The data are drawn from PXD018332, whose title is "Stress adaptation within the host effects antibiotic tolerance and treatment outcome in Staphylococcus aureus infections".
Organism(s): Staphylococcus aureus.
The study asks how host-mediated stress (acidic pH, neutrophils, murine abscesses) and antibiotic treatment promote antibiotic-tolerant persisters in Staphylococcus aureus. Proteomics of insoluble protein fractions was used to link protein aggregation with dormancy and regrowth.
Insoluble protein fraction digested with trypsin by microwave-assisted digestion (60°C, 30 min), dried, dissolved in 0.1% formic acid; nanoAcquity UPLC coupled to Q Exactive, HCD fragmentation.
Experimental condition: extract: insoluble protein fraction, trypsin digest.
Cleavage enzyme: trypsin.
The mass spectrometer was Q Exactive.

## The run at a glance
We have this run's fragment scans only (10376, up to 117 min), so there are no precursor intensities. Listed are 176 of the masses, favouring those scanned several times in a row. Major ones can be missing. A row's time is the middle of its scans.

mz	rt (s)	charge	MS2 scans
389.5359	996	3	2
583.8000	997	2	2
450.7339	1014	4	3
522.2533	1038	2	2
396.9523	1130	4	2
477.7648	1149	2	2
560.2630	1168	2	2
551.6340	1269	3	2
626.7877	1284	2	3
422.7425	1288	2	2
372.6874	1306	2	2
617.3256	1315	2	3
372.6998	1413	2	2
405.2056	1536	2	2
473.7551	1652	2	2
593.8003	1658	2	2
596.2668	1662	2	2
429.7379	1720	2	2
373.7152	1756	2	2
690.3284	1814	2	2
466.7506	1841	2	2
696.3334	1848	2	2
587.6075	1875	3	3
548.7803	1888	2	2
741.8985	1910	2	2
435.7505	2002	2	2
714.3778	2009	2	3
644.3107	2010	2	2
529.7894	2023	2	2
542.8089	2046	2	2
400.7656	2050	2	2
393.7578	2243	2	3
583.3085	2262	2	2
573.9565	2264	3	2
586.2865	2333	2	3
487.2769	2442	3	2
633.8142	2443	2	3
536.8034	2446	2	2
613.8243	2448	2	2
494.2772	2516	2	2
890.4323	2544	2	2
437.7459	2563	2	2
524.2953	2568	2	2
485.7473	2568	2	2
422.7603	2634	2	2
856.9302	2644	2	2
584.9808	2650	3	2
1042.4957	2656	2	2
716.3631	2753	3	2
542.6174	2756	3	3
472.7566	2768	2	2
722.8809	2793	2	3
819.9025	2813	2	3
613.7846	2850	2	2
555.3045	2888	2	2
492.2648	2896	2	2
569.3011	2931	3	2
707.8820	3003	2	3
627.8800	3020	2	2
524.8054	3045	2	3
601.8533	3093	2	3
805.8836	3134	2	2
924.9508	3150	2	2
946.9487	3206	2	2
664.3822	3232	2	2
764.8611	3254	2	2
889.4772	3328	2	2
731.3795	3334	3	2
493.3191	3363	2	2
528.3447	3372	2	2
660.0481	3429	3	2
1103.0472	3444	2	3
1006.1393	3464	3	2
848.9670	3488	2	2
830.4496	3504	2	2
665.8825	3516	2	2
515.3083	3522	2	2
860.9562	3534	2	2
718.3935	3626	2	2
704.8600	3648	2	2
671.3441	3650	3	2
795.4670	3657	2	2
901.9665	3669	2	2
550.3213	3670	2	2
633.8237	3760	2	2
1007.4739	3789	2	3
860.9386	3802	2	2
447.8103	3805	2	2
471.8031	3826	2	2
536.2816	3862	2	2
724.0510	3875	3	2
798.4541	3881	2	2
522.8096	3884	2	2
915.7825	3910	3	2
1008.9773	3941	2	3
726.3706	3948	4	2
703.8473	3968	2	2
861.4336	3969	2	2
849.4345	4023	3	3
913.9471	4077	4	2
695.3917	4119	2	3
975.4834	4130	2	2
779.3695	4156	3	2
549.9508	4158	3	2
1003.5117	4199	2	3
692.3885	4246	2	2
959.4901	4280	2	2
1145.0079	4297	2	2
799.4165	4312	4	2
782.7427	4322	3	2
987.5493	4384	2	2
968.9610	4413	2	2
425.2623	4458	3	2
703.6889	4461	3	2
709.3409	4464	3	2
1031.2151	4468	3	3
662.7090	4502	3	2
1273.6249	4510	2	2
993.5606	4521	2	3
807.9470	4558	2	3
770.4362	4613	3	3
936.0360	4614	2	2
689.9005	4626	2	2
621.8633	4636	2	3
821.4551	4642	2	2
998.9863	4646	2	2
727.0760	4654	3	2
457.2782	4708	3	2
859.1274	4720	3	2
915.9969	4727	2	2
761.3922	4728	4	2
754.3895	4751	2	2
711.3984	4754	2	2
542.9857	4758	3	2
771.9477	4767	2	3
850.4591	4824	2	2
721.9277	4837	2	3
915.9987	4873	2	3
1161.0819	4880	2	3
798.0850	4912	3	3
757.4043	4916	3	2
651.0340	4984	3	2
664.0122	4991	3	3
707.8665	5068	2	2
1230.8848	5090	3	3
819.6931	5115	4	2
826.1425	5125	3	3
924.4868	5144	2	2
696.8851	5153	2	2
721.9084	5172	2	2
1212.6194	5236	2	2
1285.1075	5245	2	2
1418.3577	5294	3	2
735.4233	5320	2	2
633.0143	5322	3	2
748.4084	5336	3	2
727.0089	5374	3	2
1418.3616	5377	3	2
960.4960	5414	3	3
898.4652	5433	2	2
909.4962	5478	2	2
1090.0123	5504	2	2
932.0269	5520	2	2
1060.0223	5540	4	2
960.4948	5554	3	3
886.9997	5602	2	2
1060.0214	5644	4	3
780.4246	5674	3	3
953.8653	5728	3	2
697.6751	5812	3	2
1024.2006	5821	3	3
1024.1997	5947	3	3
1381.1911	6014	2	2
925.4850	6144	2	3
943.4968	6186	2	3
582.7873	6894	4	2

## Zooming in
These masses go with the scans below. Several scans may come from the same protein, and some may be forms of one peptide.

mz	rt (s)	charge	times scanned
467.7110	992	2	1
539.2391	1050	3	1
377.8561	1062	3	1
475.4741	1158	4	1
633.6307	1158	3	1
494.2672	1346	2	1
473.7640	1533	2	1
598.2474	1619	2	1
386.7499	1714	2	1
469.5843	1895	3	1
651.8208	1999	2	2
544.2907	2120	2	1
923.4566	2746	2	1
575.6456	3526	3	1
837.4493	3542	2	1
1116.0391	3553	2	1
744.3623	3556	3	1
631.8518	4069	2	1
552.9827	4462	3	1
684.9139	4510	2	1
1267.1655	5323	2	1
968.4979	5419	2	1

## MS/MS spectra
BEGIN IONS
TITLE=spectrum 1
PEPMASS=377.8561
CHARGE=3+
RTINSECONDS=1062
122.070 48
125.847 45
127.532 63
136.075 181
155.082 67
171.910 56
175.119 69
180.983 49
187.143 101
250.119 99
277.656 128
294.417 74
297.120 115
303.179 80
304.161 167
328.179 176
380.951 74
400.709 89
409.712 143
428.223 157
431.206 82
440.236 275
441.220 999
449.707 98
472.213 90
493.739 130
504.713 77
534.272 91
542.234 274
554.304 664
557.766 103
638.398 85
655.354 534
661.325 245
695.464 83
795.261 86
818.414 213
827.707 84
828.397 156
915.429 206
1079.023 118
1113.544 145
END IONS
Sequences that fit:
* QANYTLHER (99%)
Source protein: 4,4'-diapophytoene synthase (crtM, Q99R75)
Fragment ions: immonium Y = 136.075, y1 = 175.119, y4++ = 277.656, b3-NH3 = 297.120, y2 = 304.161, y5++ = 328.179, y6-H2O++ = 400.709, y6++ = 409.712, y3 = 441.220, y8-NH3++ = 493.739, y4 = 554.304, y5 = 655.354, y6 = 818.414, b7 = 828.397, y7-NH3 = 915.429

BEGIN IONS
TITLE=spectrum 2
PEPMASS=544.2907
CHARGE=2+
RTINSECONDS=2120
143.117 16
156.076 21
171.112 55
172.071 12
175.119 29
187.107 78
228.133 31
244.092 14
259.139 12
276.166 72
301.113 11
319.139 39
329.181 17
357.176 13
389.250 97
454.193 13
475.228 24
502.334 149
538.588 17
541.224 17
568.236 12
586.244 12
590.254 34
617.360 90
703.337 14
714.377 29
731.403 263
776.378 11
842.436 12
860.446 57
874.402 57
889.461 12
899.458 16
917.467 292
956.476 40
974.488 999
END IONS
Sequences that fit:
* IGGENDLLTR (99%)
Source protein: Carbamoyl phosphate synthase large chain (carB, P63739)
Fragment ions: a2 = 143.117, b2 = 171.112, y1 = 175.119, b3 = 228.133, EN internal = 244.092, y2-NH3 = 259.139, y2 = 276.166, GEN internal = 301.113, a4 = 329.181, b4 = 357.176, y3 = 389.250, b5-NH3 = 454.193, y4 = 502.334, b6-H2O = 568.236, b6 = 586.244, y5 = 617.360, y6-NH3 = 714.377, y6 = 731.403, y7-H2O = 842.436, y7 = 860.446, y8-H2O = 899.458, y8 = 917.467, y9-H2O = 956.476, y9 = 974.488

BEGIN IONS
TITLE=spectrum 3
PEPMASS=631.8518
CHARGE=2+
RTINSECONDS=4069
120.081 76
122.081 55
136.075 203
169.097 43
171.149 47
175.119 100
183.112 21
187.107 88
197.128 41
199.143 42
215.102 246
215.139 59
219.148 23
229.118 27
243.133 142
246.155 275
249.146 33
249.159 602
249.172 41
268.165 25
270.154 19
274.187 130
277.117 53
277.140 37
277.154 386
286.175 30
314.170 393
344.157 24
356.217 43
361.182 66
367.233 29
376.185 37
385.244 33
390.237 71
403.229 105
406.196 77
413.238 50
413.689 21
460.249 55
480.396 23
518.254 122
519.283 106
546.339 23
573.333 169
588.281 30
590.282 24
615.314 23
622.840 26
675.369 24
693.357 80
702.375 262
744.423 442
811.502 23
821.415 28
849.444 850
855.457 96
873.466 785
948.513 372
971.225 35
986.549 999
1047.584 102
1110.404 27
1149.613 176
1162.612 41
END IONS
Sequences that fit:
* IYIEILDEVR (99%)
Source protein: 4,4'-diapophytoene synthase (crtM, Q99R75)
Fragment ions: immonium Y = 136.075, y1 = 175.119, IE-CO internal = 215.139, LD internal = 229.118, IE internal = 243.133, a2 = 249.159, y2 = 274.187, b2 = 277.154, IEI internal = 356.217, b3 = 390.237, y3 = 403.229, YIE internal = 406.196, y4 = 518.254, b4 = 519.283, p-H2O++ = 622.840, y6 = 744.423, y7-H2O = 855.457, y7 = 873.466, y8 = 986.549, y9 = 1149.613

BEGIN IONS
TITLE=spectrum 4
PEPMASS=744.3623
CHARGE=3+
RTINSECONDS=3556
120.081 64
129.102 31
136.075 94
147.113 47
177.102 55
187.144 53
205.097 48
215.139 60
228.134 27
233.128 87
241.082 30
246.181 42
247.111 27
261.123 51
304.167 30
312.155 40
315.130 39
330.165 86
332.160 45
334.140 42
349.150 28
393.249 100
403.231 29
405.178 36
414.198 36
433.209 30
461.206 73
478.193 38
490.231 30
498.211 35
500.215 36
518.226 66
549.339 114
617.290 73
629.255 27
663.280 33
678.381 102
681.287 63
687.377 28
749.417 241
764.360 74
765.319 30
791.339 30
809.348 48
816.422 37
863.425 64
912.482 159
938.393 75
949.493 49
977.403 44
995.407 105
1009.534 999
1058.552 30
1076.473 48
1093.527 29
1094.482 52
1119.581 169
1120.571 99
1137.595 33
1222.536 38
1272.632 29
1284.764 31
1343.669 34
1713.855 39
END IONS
Sequences that fit:
* LTDMGYQEGVQPYAEGVFVK (99%)
Source protein: Carbamoyl phosphate synthase large chain (carB, P63739)
Fragment ions: immonium F = 120.081, y1-H2O = 129.102, immonium Y = 136.075, y1 = 147.113, a2 = 187.144, b2 = 215.139, VQ internal = 228.134, PY-CO internal = 233.128, y2 = 246.181, PY internal = 261.123, GVF internal = 304.167, b3-H2O = 312.155, QEG internal = 315.130, b3 = 330.165, PYA internal = 332.160, GYQ internal = 349.150, y3 = 393.249, QEGV internal = 414.198, a4 = 433.209, b4 = 461.206, GYQE internal = 478.193, a5 = 490.231, b5-H2O = 500.215, b5 = 518.226, y5 = 549.339, PYAEGV internal = 617.290, b6-H2O = 663.280, y6 = 678.381, b6 = 681.287, y7 = 749.417, b7-H2O = 791.339, b7 = 809.348, y8 = 912.482, b8 = 938.393, b9-H2O = 977.403, b9 = 995.407, y9 = 1009.534, b10-H2O = 1076.473, b10 = 1094.482, y10-H2O = 1119.581, y10-NH3 = 1120.571, y10 = 1137.595, b11 = 1222.536, y15 = 1713.855
Likely interfering peptide: GFEALGAEIHLENGNIYANAK/3 at m/z 744.38, with b2 = 205.097, b3 = 334.140, y4 = 403.231, b4 = 405.178, y10 = 1093.527, y12 = 1343.669

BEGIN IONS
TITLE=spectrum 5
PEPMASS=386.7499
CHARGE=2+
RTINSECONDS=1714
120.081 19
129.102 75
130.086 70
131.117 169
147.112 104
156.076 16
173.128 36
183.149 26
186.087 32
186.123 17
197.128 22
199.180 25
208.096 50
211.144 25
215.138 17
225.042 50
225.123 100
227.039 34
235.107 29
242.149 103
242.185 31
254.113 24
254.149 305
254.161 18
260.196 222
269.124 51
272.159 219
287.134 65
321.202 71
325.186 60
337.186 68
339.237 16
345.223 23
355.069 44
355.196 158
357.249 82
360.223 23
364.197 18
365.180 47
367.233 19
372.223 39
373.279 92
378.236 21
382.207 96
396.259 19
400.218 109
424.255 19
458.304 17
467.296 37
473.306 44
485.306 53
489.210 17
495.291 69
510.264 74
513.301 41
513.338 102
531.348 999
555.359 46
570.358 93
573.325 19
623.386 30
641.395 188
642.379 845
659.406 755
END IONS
Sequences that fit:
* IQGTLIK (99%)
Source protein: Quinone oxidoreductase (curA, A0A8G2M9N6)
Fragment ions: y1-H2O = 129.102, y1-NH3 = 130.086, y1 = 147.112, QG internal = 186.087, TL-H2O internal = 197.128, TL internal = 215.138, b2-NH3 = 225.123, b2 = 242.149, y2-H2O = 242.185, GTL-H2O internal = 254.149, y2 = 260.196, QGT-H2O internal = 269.124, GTL internal = 272.159, QGT internal = 287.134, y6-H2O++ = 321.202, a4 = 372.223, y3 = 373.279, p-NH3++ = 378.236, b4-H2O = 382.207, b4 = 400.218, a5 = 485.306, b5-H2O = 495.291, b5 = 513.301, y5-H2O = 513.338, y5 = 531.348, y6-H2O = 641.395, y6-NH3 = 642.379, y6 = 659.406

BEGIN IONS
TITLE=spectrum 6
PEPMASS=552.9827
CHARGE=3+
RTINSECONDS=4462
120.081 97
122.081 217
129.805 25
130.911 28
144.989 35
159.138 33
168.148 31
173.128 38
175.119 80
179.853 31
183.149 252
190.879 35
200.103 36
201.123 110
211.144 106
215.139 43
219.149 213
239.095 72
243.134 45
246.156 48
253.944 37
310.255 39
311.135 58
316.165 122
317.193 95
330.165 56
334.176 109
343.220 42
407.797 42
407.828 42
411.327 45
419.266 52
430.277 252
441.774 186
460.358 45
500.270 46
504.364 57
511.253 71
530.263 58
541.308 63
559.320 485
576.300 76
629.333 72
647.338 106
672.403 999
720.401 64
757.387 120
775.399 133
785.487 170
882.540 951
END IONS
Sequences that fit:
* VFSIEAQPIIELAAR (99%)
Source protein: 4,4'-diapophytoene synthase (crtM, Q99R75)
Fragment ions: immonium F = 120.081, SI-CO internal = 173.128, y1 = 175.119, PI-CO internal = 183.149, AQ internal = 200.103, SI internal = 201.123, PI internal = 211.144, IE-CO internal = 215.139, a2 = 219.149, IE internal = 243.134, y2 = 246.156, b3-H2O = 316.165, y3 = 317.193, SIE internal = 330.165, b3 = 334.176, y4 = 430.277, y8++ = 441.774, y5-H2O = 541.308, y5 = 559.320, b5 = 576.300, b6-H2O = 629.333, b6 = 647.338, y6 = 672.403, b7-H2O = 757.387, b7 = 775.399, y7 = 785.487, y8 = 882.540

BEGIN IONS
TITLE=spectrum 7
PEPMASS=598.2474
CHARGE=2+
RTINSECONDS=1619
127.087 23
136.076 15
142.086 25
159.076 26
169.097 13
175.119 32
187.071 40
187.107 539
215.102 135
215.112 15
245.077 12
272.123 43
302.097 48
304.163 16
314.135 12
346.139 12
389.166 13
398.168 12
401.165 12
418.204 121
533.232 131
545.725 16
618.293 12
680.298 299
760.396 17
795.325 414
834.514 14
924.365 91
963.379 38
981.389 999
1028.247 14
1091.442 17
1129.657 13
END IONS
Sequences that fit:
* DVGEDFDNER (99%)
Source protein: 4,4'-diapophytoene synthase (crtM, Q99R75)
Fragment ions: GE-CO internal = 159.076, y1 = 175.119, GE internal = 187.071, a2 = 187.107, b2 = 215.102, ED internal = 245.077, b3 = 272.123, GED internal = 302.097, y2 = 304.163, y6++ = 398.168, b4 = 401.165, y3 = 418.204, y4 = 533.232, y5 = 680.298, y6 = 795.325, y7 = 924.365, y8-H2O = 963.379, y8 = 981.389

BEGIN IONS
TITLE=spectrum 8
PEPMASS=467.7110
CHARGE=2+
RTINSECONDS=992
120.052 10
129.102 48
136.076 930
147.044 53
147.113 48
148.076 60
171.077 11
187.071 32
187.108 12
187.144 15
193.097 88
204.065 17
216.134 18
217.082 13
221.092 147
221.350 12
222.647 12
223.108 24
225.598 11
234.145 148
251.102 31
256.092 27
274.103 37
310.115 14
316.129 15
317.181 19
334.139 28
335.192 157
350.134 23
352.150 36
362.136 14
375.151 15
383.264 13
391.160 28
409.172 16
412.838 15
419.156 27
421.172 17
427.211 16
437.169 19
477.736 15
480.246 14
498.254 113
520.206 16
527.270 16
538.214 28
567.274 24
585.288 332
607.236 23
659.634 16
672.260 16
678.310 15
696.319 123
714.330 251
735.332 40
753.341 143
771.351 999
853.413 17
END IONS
Sequences that fit:
* YGESYTSK (99%)
Source protein: DNA topoisomerase 1 (topA, Q06AK7)
Fragment ions: y1-H2O = 129.102, immonium Y = 136.076, y1 = 147.113, GE internal = 187.071, a2 = 193.097, y2-H2O = 216.134, ES internal = 217.082, b2 = 221.092, SY-CO internal = 223.108, y2 = 234.145, SY internal = 251.102, GES-H2O internal = 256.092, GES internal = 274.103, y3-H2O = 317.181, SYT-H2O internal = 334.139, y3 = 335.192, b3 = 350.134, SYT internal = 352.150, a4 = 409.172, b4-H2O = 419.156, b4 = 437.169, y4-H2O = 480.246, y4 = 498.254, y5-H2O = 567.274, y5 = 585.288, y6-H2O = 696.319, y6 = 714.330, y7-H2O = 753.341, y7 = 771.351

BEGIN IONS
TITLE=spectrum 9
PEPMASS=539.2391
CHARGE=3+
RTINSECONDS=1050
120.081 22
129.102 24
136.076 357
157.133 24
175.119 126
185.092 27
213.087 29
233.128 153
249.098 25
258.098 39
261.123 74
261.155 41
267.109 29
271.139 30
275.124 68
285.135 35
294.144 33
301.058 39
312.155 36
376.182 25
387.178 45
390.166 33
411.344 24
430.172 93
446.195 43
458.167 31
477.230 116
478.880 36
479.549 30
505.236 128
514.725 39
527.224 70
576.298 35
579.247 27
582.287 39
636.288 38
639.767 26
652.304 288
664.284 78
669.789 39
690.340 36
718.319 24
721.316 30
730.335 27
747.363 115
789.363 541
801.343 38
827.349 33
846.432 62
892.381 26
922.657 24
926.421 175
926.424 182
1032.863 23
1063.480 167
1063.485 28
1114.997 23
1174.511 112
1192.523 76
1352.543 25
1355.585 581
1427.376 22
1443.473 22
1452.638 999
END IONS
Sequences that fit:
* YPYEHHHFQSDR (99%)
Source protein: 4,4'-diapophytoene synthase (crtM, Q99R75)
Fragment ions: immonium F = 120.081, immonium Y = 136.076, y1 = 175.119, a2 = 233.128, EH-H2O internal = 249.098, b2 = 261.123, EH internal = 267.109, HH internal = 275.124, HF internal = 285.135, PYE internal = 390.166, YEH internal = 430.172, y4 = 505.236, PYEH internal = 527.224, y5 = 652.304, PYEHH internal = 664.284, y10-NH3++ = 669.789, y6 = 789.363, PYEHHH internal = 801.343, b6 = 827.349, y7 = 926.424, y8 = 1063.480, y9-H2O = 1174.511, y9 = 1192.523, y10 = 1355.585, y11 = 1452.638
Likely interfering peptide: ETVGNVTDNK/2 at m/z 538.76, with y2 = 261.155, y3 = 376.182, y4 = 477.230, y5 = 576.298, y6 = 690.340, y7 = 747.363, y8 = 846.432

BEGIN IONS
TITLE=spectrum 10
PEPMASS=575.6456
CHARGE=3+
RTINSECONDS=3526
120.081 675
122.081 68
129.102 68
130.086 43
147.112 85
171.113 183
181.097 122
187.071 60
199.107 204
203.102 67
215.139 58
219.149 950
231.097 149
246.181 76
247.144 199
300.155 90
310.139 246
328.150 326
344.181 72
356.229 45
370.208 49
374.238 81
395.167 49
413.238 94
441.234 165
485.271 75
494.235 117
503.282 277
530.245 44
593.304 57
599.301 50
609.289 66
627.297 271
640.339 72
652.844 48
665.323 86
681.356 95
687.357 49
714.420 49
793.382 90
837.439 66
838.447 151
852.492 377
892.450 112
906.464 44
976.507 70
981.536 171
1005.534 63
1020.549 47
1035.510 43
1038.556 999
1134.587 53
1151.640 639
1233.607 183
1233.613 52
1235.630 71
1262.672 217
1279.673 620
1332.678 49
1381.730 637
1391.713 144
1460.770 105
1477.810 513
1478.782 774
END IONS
Sequences that fit:
* FVPTELGEIVHEQVK (99%)
Source protein: DNA topoisomerase 1 (topA, Q06AK7)
Fragment ions: immonium F = 120.081, y1-H2O = 129.102, y1-NH3 = 130.086, y1 = 147.112, LG internal = 171.113, PT-H2O internal = 181.097, GE internal = 187.071, PT internal = 199.107, TE-CO internal = 203.102, a2 = 219.149, TE internal = 231.097, y2 = 246.181, b2 = 247.144, ELG internal = 300.155, PTE-H2O internal = 310.139, PTE internal = 328.150, TEL internal = 344.181, y3-H2O = 356.229, y6++ = 370.208, y3 = 374.238, HEQ internal = 395.167, LGEI internal = 413.238, PTEL internal = 441.234, y4-H2O = 485.271, VHEQ internal = 494.235, y4 = 503.282, PTELGE internal = 627.297, y5 = 640.339, y7 = 852.492, y8 = 981.536, y9-H2O = 1020.549, y9 = 1038.556, y10 = 1151.640, y11-H2O = 1262.672, y12 = 1381.730, y13-H2O = 1460.770, y13 = 1478.782

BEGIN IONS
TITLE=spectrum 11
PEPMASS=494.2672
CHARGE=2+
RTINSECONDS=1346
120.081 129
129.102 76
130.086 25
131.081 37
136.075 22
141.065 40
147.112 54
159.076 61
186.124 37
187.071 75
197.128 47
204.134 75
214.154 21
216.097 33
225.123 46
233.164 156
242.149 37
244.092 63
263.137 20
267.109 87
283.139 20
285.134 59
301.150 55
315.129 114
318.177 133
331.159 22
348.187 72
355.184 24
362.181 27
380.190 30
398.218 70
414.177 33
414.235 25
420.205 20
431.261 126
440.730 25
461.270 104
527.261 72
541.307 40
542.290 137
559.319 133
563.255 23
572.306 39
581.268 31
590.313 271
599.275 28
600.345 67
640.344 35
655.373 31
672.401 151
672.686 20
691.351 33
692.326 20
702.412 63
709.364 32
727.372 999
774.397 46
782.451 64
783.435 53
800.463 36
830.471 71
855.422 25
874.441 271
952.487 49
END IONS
Sequences that fit:
* LFHEINSK (98%)
Source protein: 4,4'-diapophytoene synthase (crtM, Q99R75)
Fragment ions: immonium F = 120.081, y1-H2O = 129.102, y1-NH3 = 130.086, y1 = 147.112, a2 = 233.164, HE internal = 267.109, FH internal = 285.134, y3-NH3 = 331.159, y3 = 348.187, y6-H2O++ = 355.184, HEI-H2O internal = 362.181, HEI internal = 380.190, b3 = 398.218, FHE internal = 414.177, y4 = 461.270, b4 = 527.261, y5-H2O = 572.306, y5 = 590.313, b5 = 640.344, y6-H2O = 709.364, y6 = 727.372, y7 = 874.441
Likely interfering peptide: ADQIQINGK/2 at m/z 493.77, with b2 = 187.071, y2 = 204.134, b3 = 315.129, y3 = 318.177, y4 = 431.261, y5 = 559.319, y6 = 672.401, y7 = 800.463

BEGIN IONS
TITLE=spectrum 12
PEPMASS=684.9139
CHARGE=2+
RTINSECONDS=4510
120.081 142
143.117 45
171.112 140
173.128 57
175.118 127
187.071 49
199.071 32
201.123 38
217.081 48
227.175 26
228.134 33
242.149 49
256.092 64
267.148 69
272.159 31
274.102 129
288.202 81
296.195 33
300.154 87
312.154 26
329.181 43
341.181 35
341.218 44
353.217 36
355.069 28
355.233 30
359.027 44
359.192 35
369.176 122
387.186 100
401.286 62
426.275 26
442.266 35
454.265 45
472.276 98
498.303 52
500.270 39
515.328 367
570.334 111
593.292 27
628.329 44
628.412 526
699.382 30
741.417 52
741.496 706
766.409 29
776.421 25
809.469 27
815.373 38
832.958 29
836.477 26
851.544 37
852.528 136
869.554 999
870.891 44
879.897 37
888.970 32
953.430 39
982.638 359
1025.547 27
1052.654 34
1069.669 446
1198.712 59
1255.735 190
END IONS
Sequences that fit:
* LGESLQLINILR (99%)
Source protein: 4,4'-diapophytoene synthase (crtM, Q99R75)
Fragment ions: a2 = 143.117, b2 = 171.112, SL-CO internal = 173.128, y1 = 175.118, GE internal = 187.071, ES-H2O internal = 199.071, SL internal = 201.123, ES internal = 217.081, LI internal = 227.175, IN internal = 228.134, LQ internal = 242.149, GES-H2O internal = 256.092, a3 = 272.159, GES internal = 274.102, y2 = 288.202, b3 = 300.154, SLQ internal = 329.181, LIN internal = 341.218, LQL internal = 355.233, a4 = 359.192, b4-H2O = 369.176, b4 = 387.186, y3 = 401.286, SLQL internal = 442.266, a5 = 472.276, y4-NH3 = 498.303, b5 = 500.270, y4 = 515.328, b6 = 628.329, y5 = 628.412, b7 = 741.417, y6 = 741.496, b8-H2O = 836.477, y7-NH3 = 852.528, y7 = 869.554, y8 = 982.638, y9 = 1069.669, y10 = 1198.712, y11 = 1255.735

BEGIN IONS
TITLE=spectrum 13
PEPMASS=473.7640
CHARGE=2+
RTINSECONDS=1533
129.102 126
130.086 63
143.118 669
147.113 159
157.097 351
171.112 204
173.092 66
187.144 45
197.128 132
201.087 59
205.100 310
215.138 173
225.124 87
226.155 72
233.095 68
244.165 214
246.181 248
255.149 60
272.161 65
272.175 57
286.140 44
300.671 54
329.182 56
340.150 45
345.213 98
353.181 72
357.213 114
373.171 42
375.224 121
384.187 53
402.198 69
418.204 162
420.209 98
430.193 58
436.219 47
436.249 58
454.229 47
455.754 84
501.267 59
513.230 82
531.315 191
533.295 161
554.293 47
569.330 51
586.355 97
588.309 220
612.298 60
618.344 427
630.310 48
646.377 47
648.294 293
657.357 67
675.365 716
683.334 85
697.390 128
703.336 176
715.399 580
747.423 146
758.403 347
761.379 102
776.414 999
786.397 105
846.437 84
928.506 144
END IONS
Sequences that fit:
* GLTGSGVEVK (99%)
Source protein: Carbamoyl phosphate synthase large chain (carB, P63739)
Fragment ions: y1-H2O = 129.102, y1-NH3 = 130.086, a2 = 143.118, y1 = 147.113, GV internal = 157.097, b2 = 171.112, LT-CO internal = 187.144, LT-H2O internal = 197.128, LT internal = 215.138, a3 = 244.165, y2 = 246.181, b3 = 272.161, GVE internal = 286.140, y6-H2O++ = 300.671, b4 = 329.182, y3-H2O = 357.213, SGVE internal = 373.171, y3 = 375.224, y9-H2O++ = 436.249, y5 = 531.315, b7-H2O = 554.293, y6 = 618.344, y7-H2O = 657.357, y7 = 675.365, b8-H2O = 683.334, y8-H2O = 758.403, y8 = 776.414

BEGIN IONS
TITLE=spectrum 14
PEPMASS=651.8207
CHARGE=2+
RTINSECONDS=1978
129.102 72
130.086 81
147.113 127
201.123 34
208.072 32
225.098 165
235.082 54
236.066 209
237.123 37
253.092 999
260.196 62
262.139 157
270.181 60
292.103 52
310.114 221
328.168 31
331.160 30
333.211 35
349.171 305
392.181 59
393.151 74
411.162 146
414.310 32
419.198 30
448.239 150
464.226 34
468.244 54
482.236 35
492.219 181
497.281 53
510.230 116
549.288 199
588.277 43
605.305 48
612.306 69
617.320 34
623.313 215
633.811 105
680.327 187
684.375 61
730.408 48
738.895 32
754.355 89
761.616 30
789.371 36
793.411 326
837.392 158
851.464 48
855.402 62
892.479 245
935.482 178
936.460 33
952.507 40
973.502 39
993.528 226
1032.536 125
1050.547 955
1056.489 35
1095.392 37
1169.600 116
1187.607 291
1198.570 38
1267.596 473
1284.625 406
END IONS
Sequences that fit:
* DHGTVLMTVSDK (99%)
Source protein: Carbamoyl phosphate synthase large chain (carB, P63739)
Fragment ions: y1-H2O = 129.102, y1-NH3 = 130.086, y1 = 147.113, TV internal = 201.123, a2 = 225.098, b2-H2O = 235.082, b2 = 253.092, y2 = 262.139, b3-H2O = 292.103, b3 = 310.114, y3-H2O = 331.160, y3 = 349.171, b4-H2O = 393.151, b4 = 411.162, b8-H2O++ = 419.198, y4 = 448.239, a5 = 482.236, b5-H2O = 492.219, b5 = 510.230, y5 = 549.288, b6-H2O = 605.305, b6 = 623.313, y6 = 680.327, b7 = 754.355, y7 = 793.411, b8-H2O = 837.392, b8 = 855.402, y8 = 892.479, b9-H2O = 936.460, y9 = 993.528, y10-H2O = 1032.536, y10 = 1050.547, y11-H2O = 1169.600, y11 = 1187.607

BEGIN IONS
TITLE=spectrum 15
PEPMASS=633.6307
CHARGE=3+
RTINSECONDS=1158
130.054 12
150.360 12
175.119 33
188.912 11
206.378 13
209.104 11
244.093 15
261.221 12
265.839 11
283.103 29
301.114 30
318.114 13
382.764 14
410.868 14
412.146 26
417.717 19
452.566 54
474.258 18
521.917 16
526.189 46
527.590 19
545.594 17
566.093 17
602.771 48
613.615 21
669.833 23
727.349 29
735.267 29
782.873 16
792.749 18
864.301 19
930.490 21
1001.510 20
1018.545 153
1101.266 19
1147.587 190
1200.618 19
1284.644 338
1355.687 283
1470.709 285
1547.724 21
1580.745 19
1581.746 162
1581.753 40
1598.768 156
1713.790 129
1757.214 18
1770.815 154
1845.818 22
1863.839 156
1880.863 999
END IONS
Sequences that fit:
* QGDQDAHEAIRPSSTMR (99%)
Source protein: DNA topoisomerase 1 (topA, Q06AK7)
Fragment ions: y1 = 175.119, AH internal = 209.104, DQ internal = 244.093, b3-H2O = 283.103, b3 = 301.114, b4-NH3 = 412.146, y7++ = 417.717, y8++ = 474.258, b5-H2O = 526.189, b11-NH3++ = 602.771, y12-NH3++ = 669.833, y13-NH3++ = 727.349, b7-NH3 = 735.267, y9-NH3 = 1001.510, y9 = 1018.545, y10 = 1147.587, y11 = 1284.644, y12 = 1355.687, y13 = 1470.709, y14-H2O = 1580.745, y14-NH3 = 1581.746, y14 = 1598.768, y15 = 1713.790, y16 = 1770.815

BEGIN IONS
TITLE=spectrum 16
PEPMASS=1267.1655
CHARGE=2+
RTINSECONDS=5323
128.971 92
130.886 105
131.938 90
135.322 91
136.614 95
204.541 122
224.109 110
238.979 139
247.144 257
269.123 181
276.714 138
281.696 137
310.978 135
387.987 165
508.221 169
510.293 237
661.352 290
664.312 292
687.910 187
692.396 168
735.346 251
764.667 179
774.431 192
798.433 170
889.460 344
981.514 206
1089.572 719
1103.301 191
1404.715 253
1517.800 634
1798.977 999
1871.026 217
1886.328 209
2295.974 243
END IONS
Sequences that fit:
* FVASQMAPAILDTVSLDITQGDIK (90%)
Source protein: DNA topoisomerase 1 (topA, Q06AK7)
Fragment ions: b2 = 247.144, PAILD internal = 510.293, y6 = 661.352, b6 = 664.312, b7 = 735.346, y7 = 774.431, y8 = 889.460, y10 = 1089.572, y13 = 1404.715, y14 = 1517.800, y17 = 1798.977

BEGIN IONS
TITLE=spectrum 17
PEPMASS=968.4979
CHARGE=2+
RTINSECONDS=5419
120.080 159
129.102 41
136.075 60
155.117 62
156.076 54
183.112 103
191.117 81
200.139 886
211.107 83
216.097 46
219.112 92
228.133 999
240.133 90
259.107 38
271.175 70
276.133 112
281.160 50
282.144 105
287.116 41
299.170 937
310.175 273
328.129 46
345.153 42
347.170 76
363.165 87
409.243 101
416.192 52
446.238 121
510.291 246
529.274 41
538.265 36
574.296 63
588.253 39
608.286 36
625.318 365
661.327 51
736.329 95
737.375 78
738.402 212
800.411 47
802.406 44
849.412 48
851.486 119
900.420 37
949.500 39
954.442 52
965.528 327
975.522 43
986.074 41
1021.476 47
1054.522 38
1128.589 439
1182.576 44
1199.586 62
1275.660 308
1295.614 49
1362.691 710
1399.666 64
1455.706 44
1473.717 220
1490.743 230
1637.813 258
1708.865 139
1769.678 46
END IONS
Sequences that fit:
* NIAFQSFYNLIDTVYK (99%)
Source protein: 4,4'-diapophytoene synthase (crtM, Q99R75)
Fragment ions: immonium F = 120.080, y1-H2O = 129.102, immonium Y = 136.075, AF-CO internal = 191.117, a2 = 200.139, b2-NH3 = 211.107, QS internal = 216.097, AF internal = 219.112, b2 = 228.133, a3 = 271.175, FQ internal = 276.133, b3-H2O = 281.160, b3-NH3 = 282.144, b3 = 299.170, y2 = 310.175, FQS-H2O internal = 345.153, AFQ internal = 347.170, FQS internal = 363.165, y3 = 409.243, b4 = 446.238, y4 = 510.291, FYNL internal = 538.265, b5 = 574.296, y5-NH3 = 608.286, y5 = 625.318, b6 = 661.327, y6 = 738.402, y7 = 851.486, y8 = 965.528, y9 = 1128.589, y10 = 1275.660, y11 = 1362.691, y12-NH3 = 1473.717, y12 = 1490.743, y13 = 1637.813, y14 = 1708.865

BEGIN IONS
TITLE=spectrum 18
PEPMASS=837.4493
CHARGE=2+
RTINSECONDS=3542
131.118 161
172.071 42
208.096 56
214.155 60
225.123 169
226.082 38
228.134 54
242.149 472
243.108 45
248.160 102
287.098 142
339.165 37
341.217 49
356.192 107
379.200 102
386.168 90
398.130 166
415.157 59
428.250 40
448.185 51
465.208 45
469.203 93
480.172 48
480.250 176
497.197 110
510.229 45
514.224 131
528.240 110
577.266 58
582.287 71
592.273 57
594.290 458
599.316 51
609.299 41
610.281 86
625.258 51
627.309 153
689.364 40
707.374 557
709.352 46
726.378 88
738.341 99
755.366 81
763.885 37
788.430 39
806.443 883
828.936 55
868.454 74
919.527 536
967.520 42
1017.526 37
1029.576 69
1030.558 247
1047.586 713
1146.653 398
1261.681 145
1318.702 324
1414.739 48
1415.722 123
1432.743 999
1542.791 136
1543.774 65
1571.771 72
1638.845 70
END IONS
Sequences that fit:
* IQNGDVQIVINTMTK (99%)
Source protein: Carbamoyl phosphate synthase large chain (carB, P63739)
Fragment ions: NG internal = 172.071, a2 = 214.155, b2-NH3 = 225.123, VQ internal = 228.134, b2 = 242.149, QN internal = 243.108, y2 = 248.160, NGD internal = 287.098, b3-NH3 = 339.165, VQI internal = 341.217, b3 = 356.192, y3 = 379.200, NGDV internal = 386.168, QNGD internal = 415.157, VINT internal = 428.250, NTMT internal = 448.185, y4 = 480.250, b5-H2O = 510.229, b5 = 528.240, y5-NH3 = 577.266, y5 = 594.290, a6 = 599.316, b6-H2O = 609.299, b6-NH3 = 610.281, b6 = 627.309, y6-H2O = 689.364, y6 = 707.374, b7-NH3 = 738.341, b7 = 755.366, y7-H2O = 788.430, y7 = 806.443, p-NH3++ = 828.936, b8 = 868.454, y8 = 919.527, b9 = 967.520, y9-H2O = 1029.576, y9-NH3 = 1030.558, y9 = 1047.586, y10 = 1146.653, y11 = 1261.681, y12 = 1318.702, y13-H2O = 1414.739, y13-NH3 = 1415.722, y13 = 1432.743, y14-H2O = 1542.791, y14-NH3 = 1543.774

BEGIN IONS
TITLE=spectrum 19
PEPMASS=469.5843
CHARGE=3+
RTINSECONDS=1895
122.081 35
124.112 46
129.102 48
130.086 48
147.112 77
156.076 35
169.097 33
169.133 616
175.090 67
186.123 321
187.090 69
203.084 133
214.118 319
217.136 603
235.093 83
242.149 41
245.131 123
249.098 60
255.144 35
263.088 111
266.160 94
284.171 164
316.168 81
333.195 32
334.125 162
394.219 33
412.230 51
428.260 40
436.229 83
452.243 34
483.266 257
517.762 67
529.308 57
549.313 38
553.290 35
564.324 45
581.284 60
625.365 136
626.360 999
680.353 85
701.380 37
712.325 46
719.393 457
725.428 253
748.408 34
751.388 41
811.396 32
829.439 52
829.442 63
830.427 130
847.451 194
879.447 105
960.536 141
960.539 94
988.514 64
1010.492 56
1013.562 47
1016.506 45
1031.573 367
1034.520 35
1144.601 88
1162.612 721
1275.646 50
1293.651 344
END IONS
Sequences that fit:
* IMMALQHVAQHK (99%)
Source protein: 4,4'-diapophytoene synthase (crtM, Q99R75)
Fragment ions: y1-H2O = 129.102, y1-NH3 = 130.086, y1 = 147.112, MA-CO internal = 175.090, MA internal = 203.084, a2 = 217.136, MM-CO internal = 235.093, LQ internal = 242.149, b2 = 245.131, MM internal = 263.088, y2-H2O = 266.160, y2 = 284.171, MAL internal = 316.168, MMA internal = 334.125, y3-H2O = 394.219, y3 = 412.230, QHVA internal = 436.229, y4 = 483.266, b10-H2O++ = 553.290, y6 = 719.393, y7-NH3 = 830.427, y7 = 847.451, y8 = 960.539, y9 = 1031.573, y10 = 1162.612, y11 = 1293.651
Likely interfering peptide: NVVPTGVPR/2 at m/z 469.77, with b2 = 214.118, y4 = 428.260, y5 = 529.308, y6 = 626.360, y7 = 725.428

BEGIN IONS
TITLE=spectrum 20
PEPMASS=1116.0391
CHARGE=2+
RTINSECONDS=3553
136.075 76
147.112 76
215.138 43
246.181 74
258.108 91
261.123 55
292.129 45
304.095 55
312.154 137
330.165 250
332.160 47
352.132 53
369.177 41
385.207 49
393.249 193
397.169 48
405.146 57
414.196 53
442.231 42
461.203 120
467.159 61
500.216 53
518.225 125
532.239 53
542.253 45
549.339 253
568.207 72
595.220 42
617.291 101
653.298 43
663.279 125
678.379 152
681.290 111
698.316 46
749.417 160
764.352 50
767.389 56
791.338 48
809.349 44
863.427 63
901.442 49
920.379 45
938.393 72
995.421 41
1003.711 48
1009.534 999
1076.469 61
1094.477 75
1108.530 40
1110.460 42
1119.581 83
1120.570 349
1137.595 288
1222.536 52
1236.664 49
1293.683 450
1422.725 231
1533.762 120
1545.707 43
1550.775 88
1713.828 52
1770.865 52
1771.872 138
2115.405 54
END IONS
The same neutral mass as scan 4, in a different charge state and at about the same time. Shared peaks include that scan's y2, y3, y5, y6, y7, y9, y10 and y15.
Sequences that fit:
* LTDMGYQEGVQPYAEGVFVK (99%)
Source protein: Carbamoyl phosphate synthase large chain (carB, P63739)
Fragment ions: immonium Y = 136.075, y1 = 147.112, b2 = 215.138, y2 = 246.181, QE internal = 258.108, PY internal = 261.123, YQ internal = 292.129, DMG internal = 304.095, b3-H2O = 312.154, b3 = 330.165, PYA internal = 332.160, MGY internal = 352.132, y3 = 393.249, TDMG internal = 405.146, QEGV internal = 414.196, b4 = 461.203, DMGY internal = 467.159, b5-H2O = 500.216, b5 = 518.225, y5 = 549.339, PYAEGV internal = 617.291, a6 = 653.298, b6-H2O = 663.279, y6 = 678.379, b6 = 681.290, y7 = 749.417, y14-NH3++ = 767.389, b7-H2O = 791.338, b7 = 809.349, b8-H2O = 920.379, b8 = 938.393, b9 = 995.421, y9 = 1009.534, b10-H2O = 1076.469, b10 = 1094.477, y10-H2O = 1119.581, y10-NH3 = 1120.570, y10 = 1137.595, b11 = 1222.536, y11 = 1236.664, y12 = 1293.683, y13 = 1422.725, y14-NH3 = 1533.762, y14 = 1550.775, y15 = 1713.828, y16 = 1770.865

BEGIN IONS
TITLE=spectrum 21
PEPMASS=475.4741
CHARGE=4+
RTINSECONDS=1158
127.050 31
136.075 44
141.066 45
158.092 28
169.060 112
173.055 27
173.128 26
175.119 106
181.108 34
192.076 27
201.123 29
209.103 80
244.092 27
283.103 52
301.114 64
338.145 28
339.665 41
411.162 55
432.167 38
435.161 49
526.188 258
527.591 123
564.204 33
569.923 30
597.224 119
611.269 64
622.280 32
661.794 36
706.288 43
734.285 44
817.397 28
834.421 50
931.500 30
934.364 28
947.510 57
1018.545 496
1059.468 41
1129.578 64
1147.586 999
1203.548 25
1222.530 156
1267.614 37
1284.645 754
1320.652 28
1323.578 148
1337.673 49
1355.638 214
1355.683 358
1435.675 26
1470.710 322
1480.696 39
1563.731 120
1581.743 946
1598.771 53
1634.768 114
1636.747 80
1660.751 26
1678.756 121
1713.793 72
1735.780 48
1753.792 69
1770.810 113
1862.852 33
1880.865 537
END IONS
Same neutral mass as scan 15, in a different charge state and at about the same time. Recurring here: scan 15's y9, y10, y11, y12, y13, y14, y15 and y16.
Sequences that fit:
* QGDQDAHEAIRPSSTMR (99%)
Source protein: DNA topoisomerase 1 (topA, Q06AK7)
Fragment ions: a2 = 158.092, b2-NH3 = 169.060, GD internal = 173.055, y1 = 175.119, AH-CO internal = 181.108, AH internal = 209.103, DQ internal = 244.092, b3-H2O = 283.103, b3 = 301.114, AHE internal = 338.145, y6++ = 339.665, b4-H2O = 411.162, b8-H2O++ = 432.167, b5-H2O = 526.188, b6-H2O = 597.224, b7-H2O = 734.285, y7-NH3 = 817.397, y7 = 834.421, b9-H2O = 934.364, y8 = 947.510, y9 = 1018.545, y10-H2O = 1129.578, y10 = 1147.586, b11-H2O = 1203.548, y11-NH3 = 1267.614, y11 = 1284.645, y12-H2O = 1337.673, y12 = 1355.683, y13 = 1470.710, y14-NH3 = 1581.743, y14 = 1598.771, y15 = 1713.793, y16-NH3 = 1753.792, y16 = 1770.810

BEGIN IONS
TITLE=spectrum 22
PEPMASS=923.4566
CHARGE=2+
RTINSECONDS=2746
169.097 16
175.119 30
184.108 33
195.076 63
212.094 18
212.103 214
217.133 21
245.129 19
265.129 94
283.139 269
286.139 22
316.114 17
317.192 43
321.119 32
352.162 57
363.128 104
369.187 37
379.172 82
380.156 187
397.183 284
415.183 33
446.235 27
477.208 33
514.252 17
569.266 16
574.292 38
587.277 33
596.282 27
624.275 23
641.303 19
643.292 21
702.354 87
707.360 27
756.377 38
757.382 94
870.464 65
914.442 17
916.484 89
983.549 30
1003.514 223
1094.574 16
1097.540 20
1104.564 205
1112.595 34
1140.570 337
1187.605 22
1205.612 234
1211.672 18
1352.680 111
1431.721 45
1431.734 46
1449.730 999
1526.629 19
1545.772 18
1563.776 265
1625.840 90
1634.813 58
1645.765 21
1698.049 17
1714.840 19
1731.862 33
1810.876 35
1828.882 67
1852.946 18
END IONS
Sequences that fit:
* NPANPFTTSTLQQEAAR (99%)
Source protein: DNA topoisomerase 1 (topA, Q06AK7)
Fragment ions: PA internal = 169.097, y1 = 175.119, a2 = 184.108, b2-NH3 = 195.076, b2 = 212.103, PF-CO internal = 217.133, PF internal = 245.129, b3-H2O = 265.129, b3 = 283.139, y3 = 317.192, a4 = 369.187, b4-H2O = 379.172, b4-NH3 = 380.156, b4 = 397.183, y4 = 446.235, b5-NH3 = 477.208, y5 = 574.292, b6-NH3 = 624.275, b6 = 641.303, y6 = 702.354, y8 = 916.484, y9 = 1003.514, y10 = 1104.564, y11-H2O = 1187.605, y11 = 1205.612, y12 = 1352.680, y13-H2O = 1431.721, y13 = 1449.730, y14-H2O = 1545.772, y14 = 1563.776, y15 = 1634.813, y16-NH3 = 1714.840, y16 = 1731.862

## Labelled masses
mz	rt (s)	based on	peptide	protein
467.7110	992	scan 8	YGESYTSK	topA
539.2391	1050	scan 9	YPYEHHHFQSDR	crtM
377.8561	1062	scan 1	QANYTLHER	crtM
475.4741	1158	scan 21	QGDQDAHEAIRPSSTMR	topA
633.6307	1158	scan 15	QGDQDAHEAIRPSSTMR	topA
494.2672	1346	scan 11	LFHEINSK	crtM
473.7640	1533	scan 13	GLTGSGVEVK	carB
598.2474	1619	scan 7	DVGEDFDNER	crtM
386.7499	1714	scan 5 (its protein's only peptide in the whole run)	IQGTLIK	curA (rests on one peptide)
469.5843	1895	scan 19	IMMALQHVAQHK	crtM
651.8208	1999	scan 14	DHGTVLMTVSDK	carB
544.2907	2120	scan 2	IGGENDLLTR	carB
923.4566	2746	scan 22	NPANPFTTSTLQQEAAR	topA
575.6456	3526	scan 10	FVPTELGEIVHEQVK	topA
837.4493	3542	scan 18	IQNGDVQIVINTMTK	carB
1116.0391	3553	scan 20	LTDMGYQEGVQPYAEGVFVK	carB
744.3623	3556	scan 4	LTDMGYQEGVQPYAEGVFVK	carB
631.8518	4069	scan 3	IYIEILDEVR	crtM
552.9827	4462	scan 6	VFSIEAQPIIELAAR	crtM
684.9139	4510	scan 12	LGESLQLINILR	crtM
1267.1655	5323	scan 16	FVASQMAPAILDTVSLDITQGDIK	topA
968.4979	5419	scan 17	NIAFQSFYNLIDTVYK	crtM

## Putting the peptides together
- Scans 1, 3, 6, 7, 9, 11, 12, 17 and 19: 9 peptides of 4,4'-diapophytoene synthase (crtM, Q99R75). These scans cover residues 73-84, 86-113, 160-181, 232-265 and 276-283 of its 287 residues.
- Scans 2, 4, 13, 14, 18 and 20: 5 peptides of Carbamoyl phosphate synthase large chain (carB, P63739). These scans cover residues 865-884, 924-945 and 987-1011 of its 1057 residues.
- Scans 8, 10, 15, 16, 21 and 22: 5 peptides of DNA topoisomerase 1 (topA, Q06AK7). These scans cover residues 249-265, 322-329, 336-352, 376-399 and 498-512 of its 689 residues.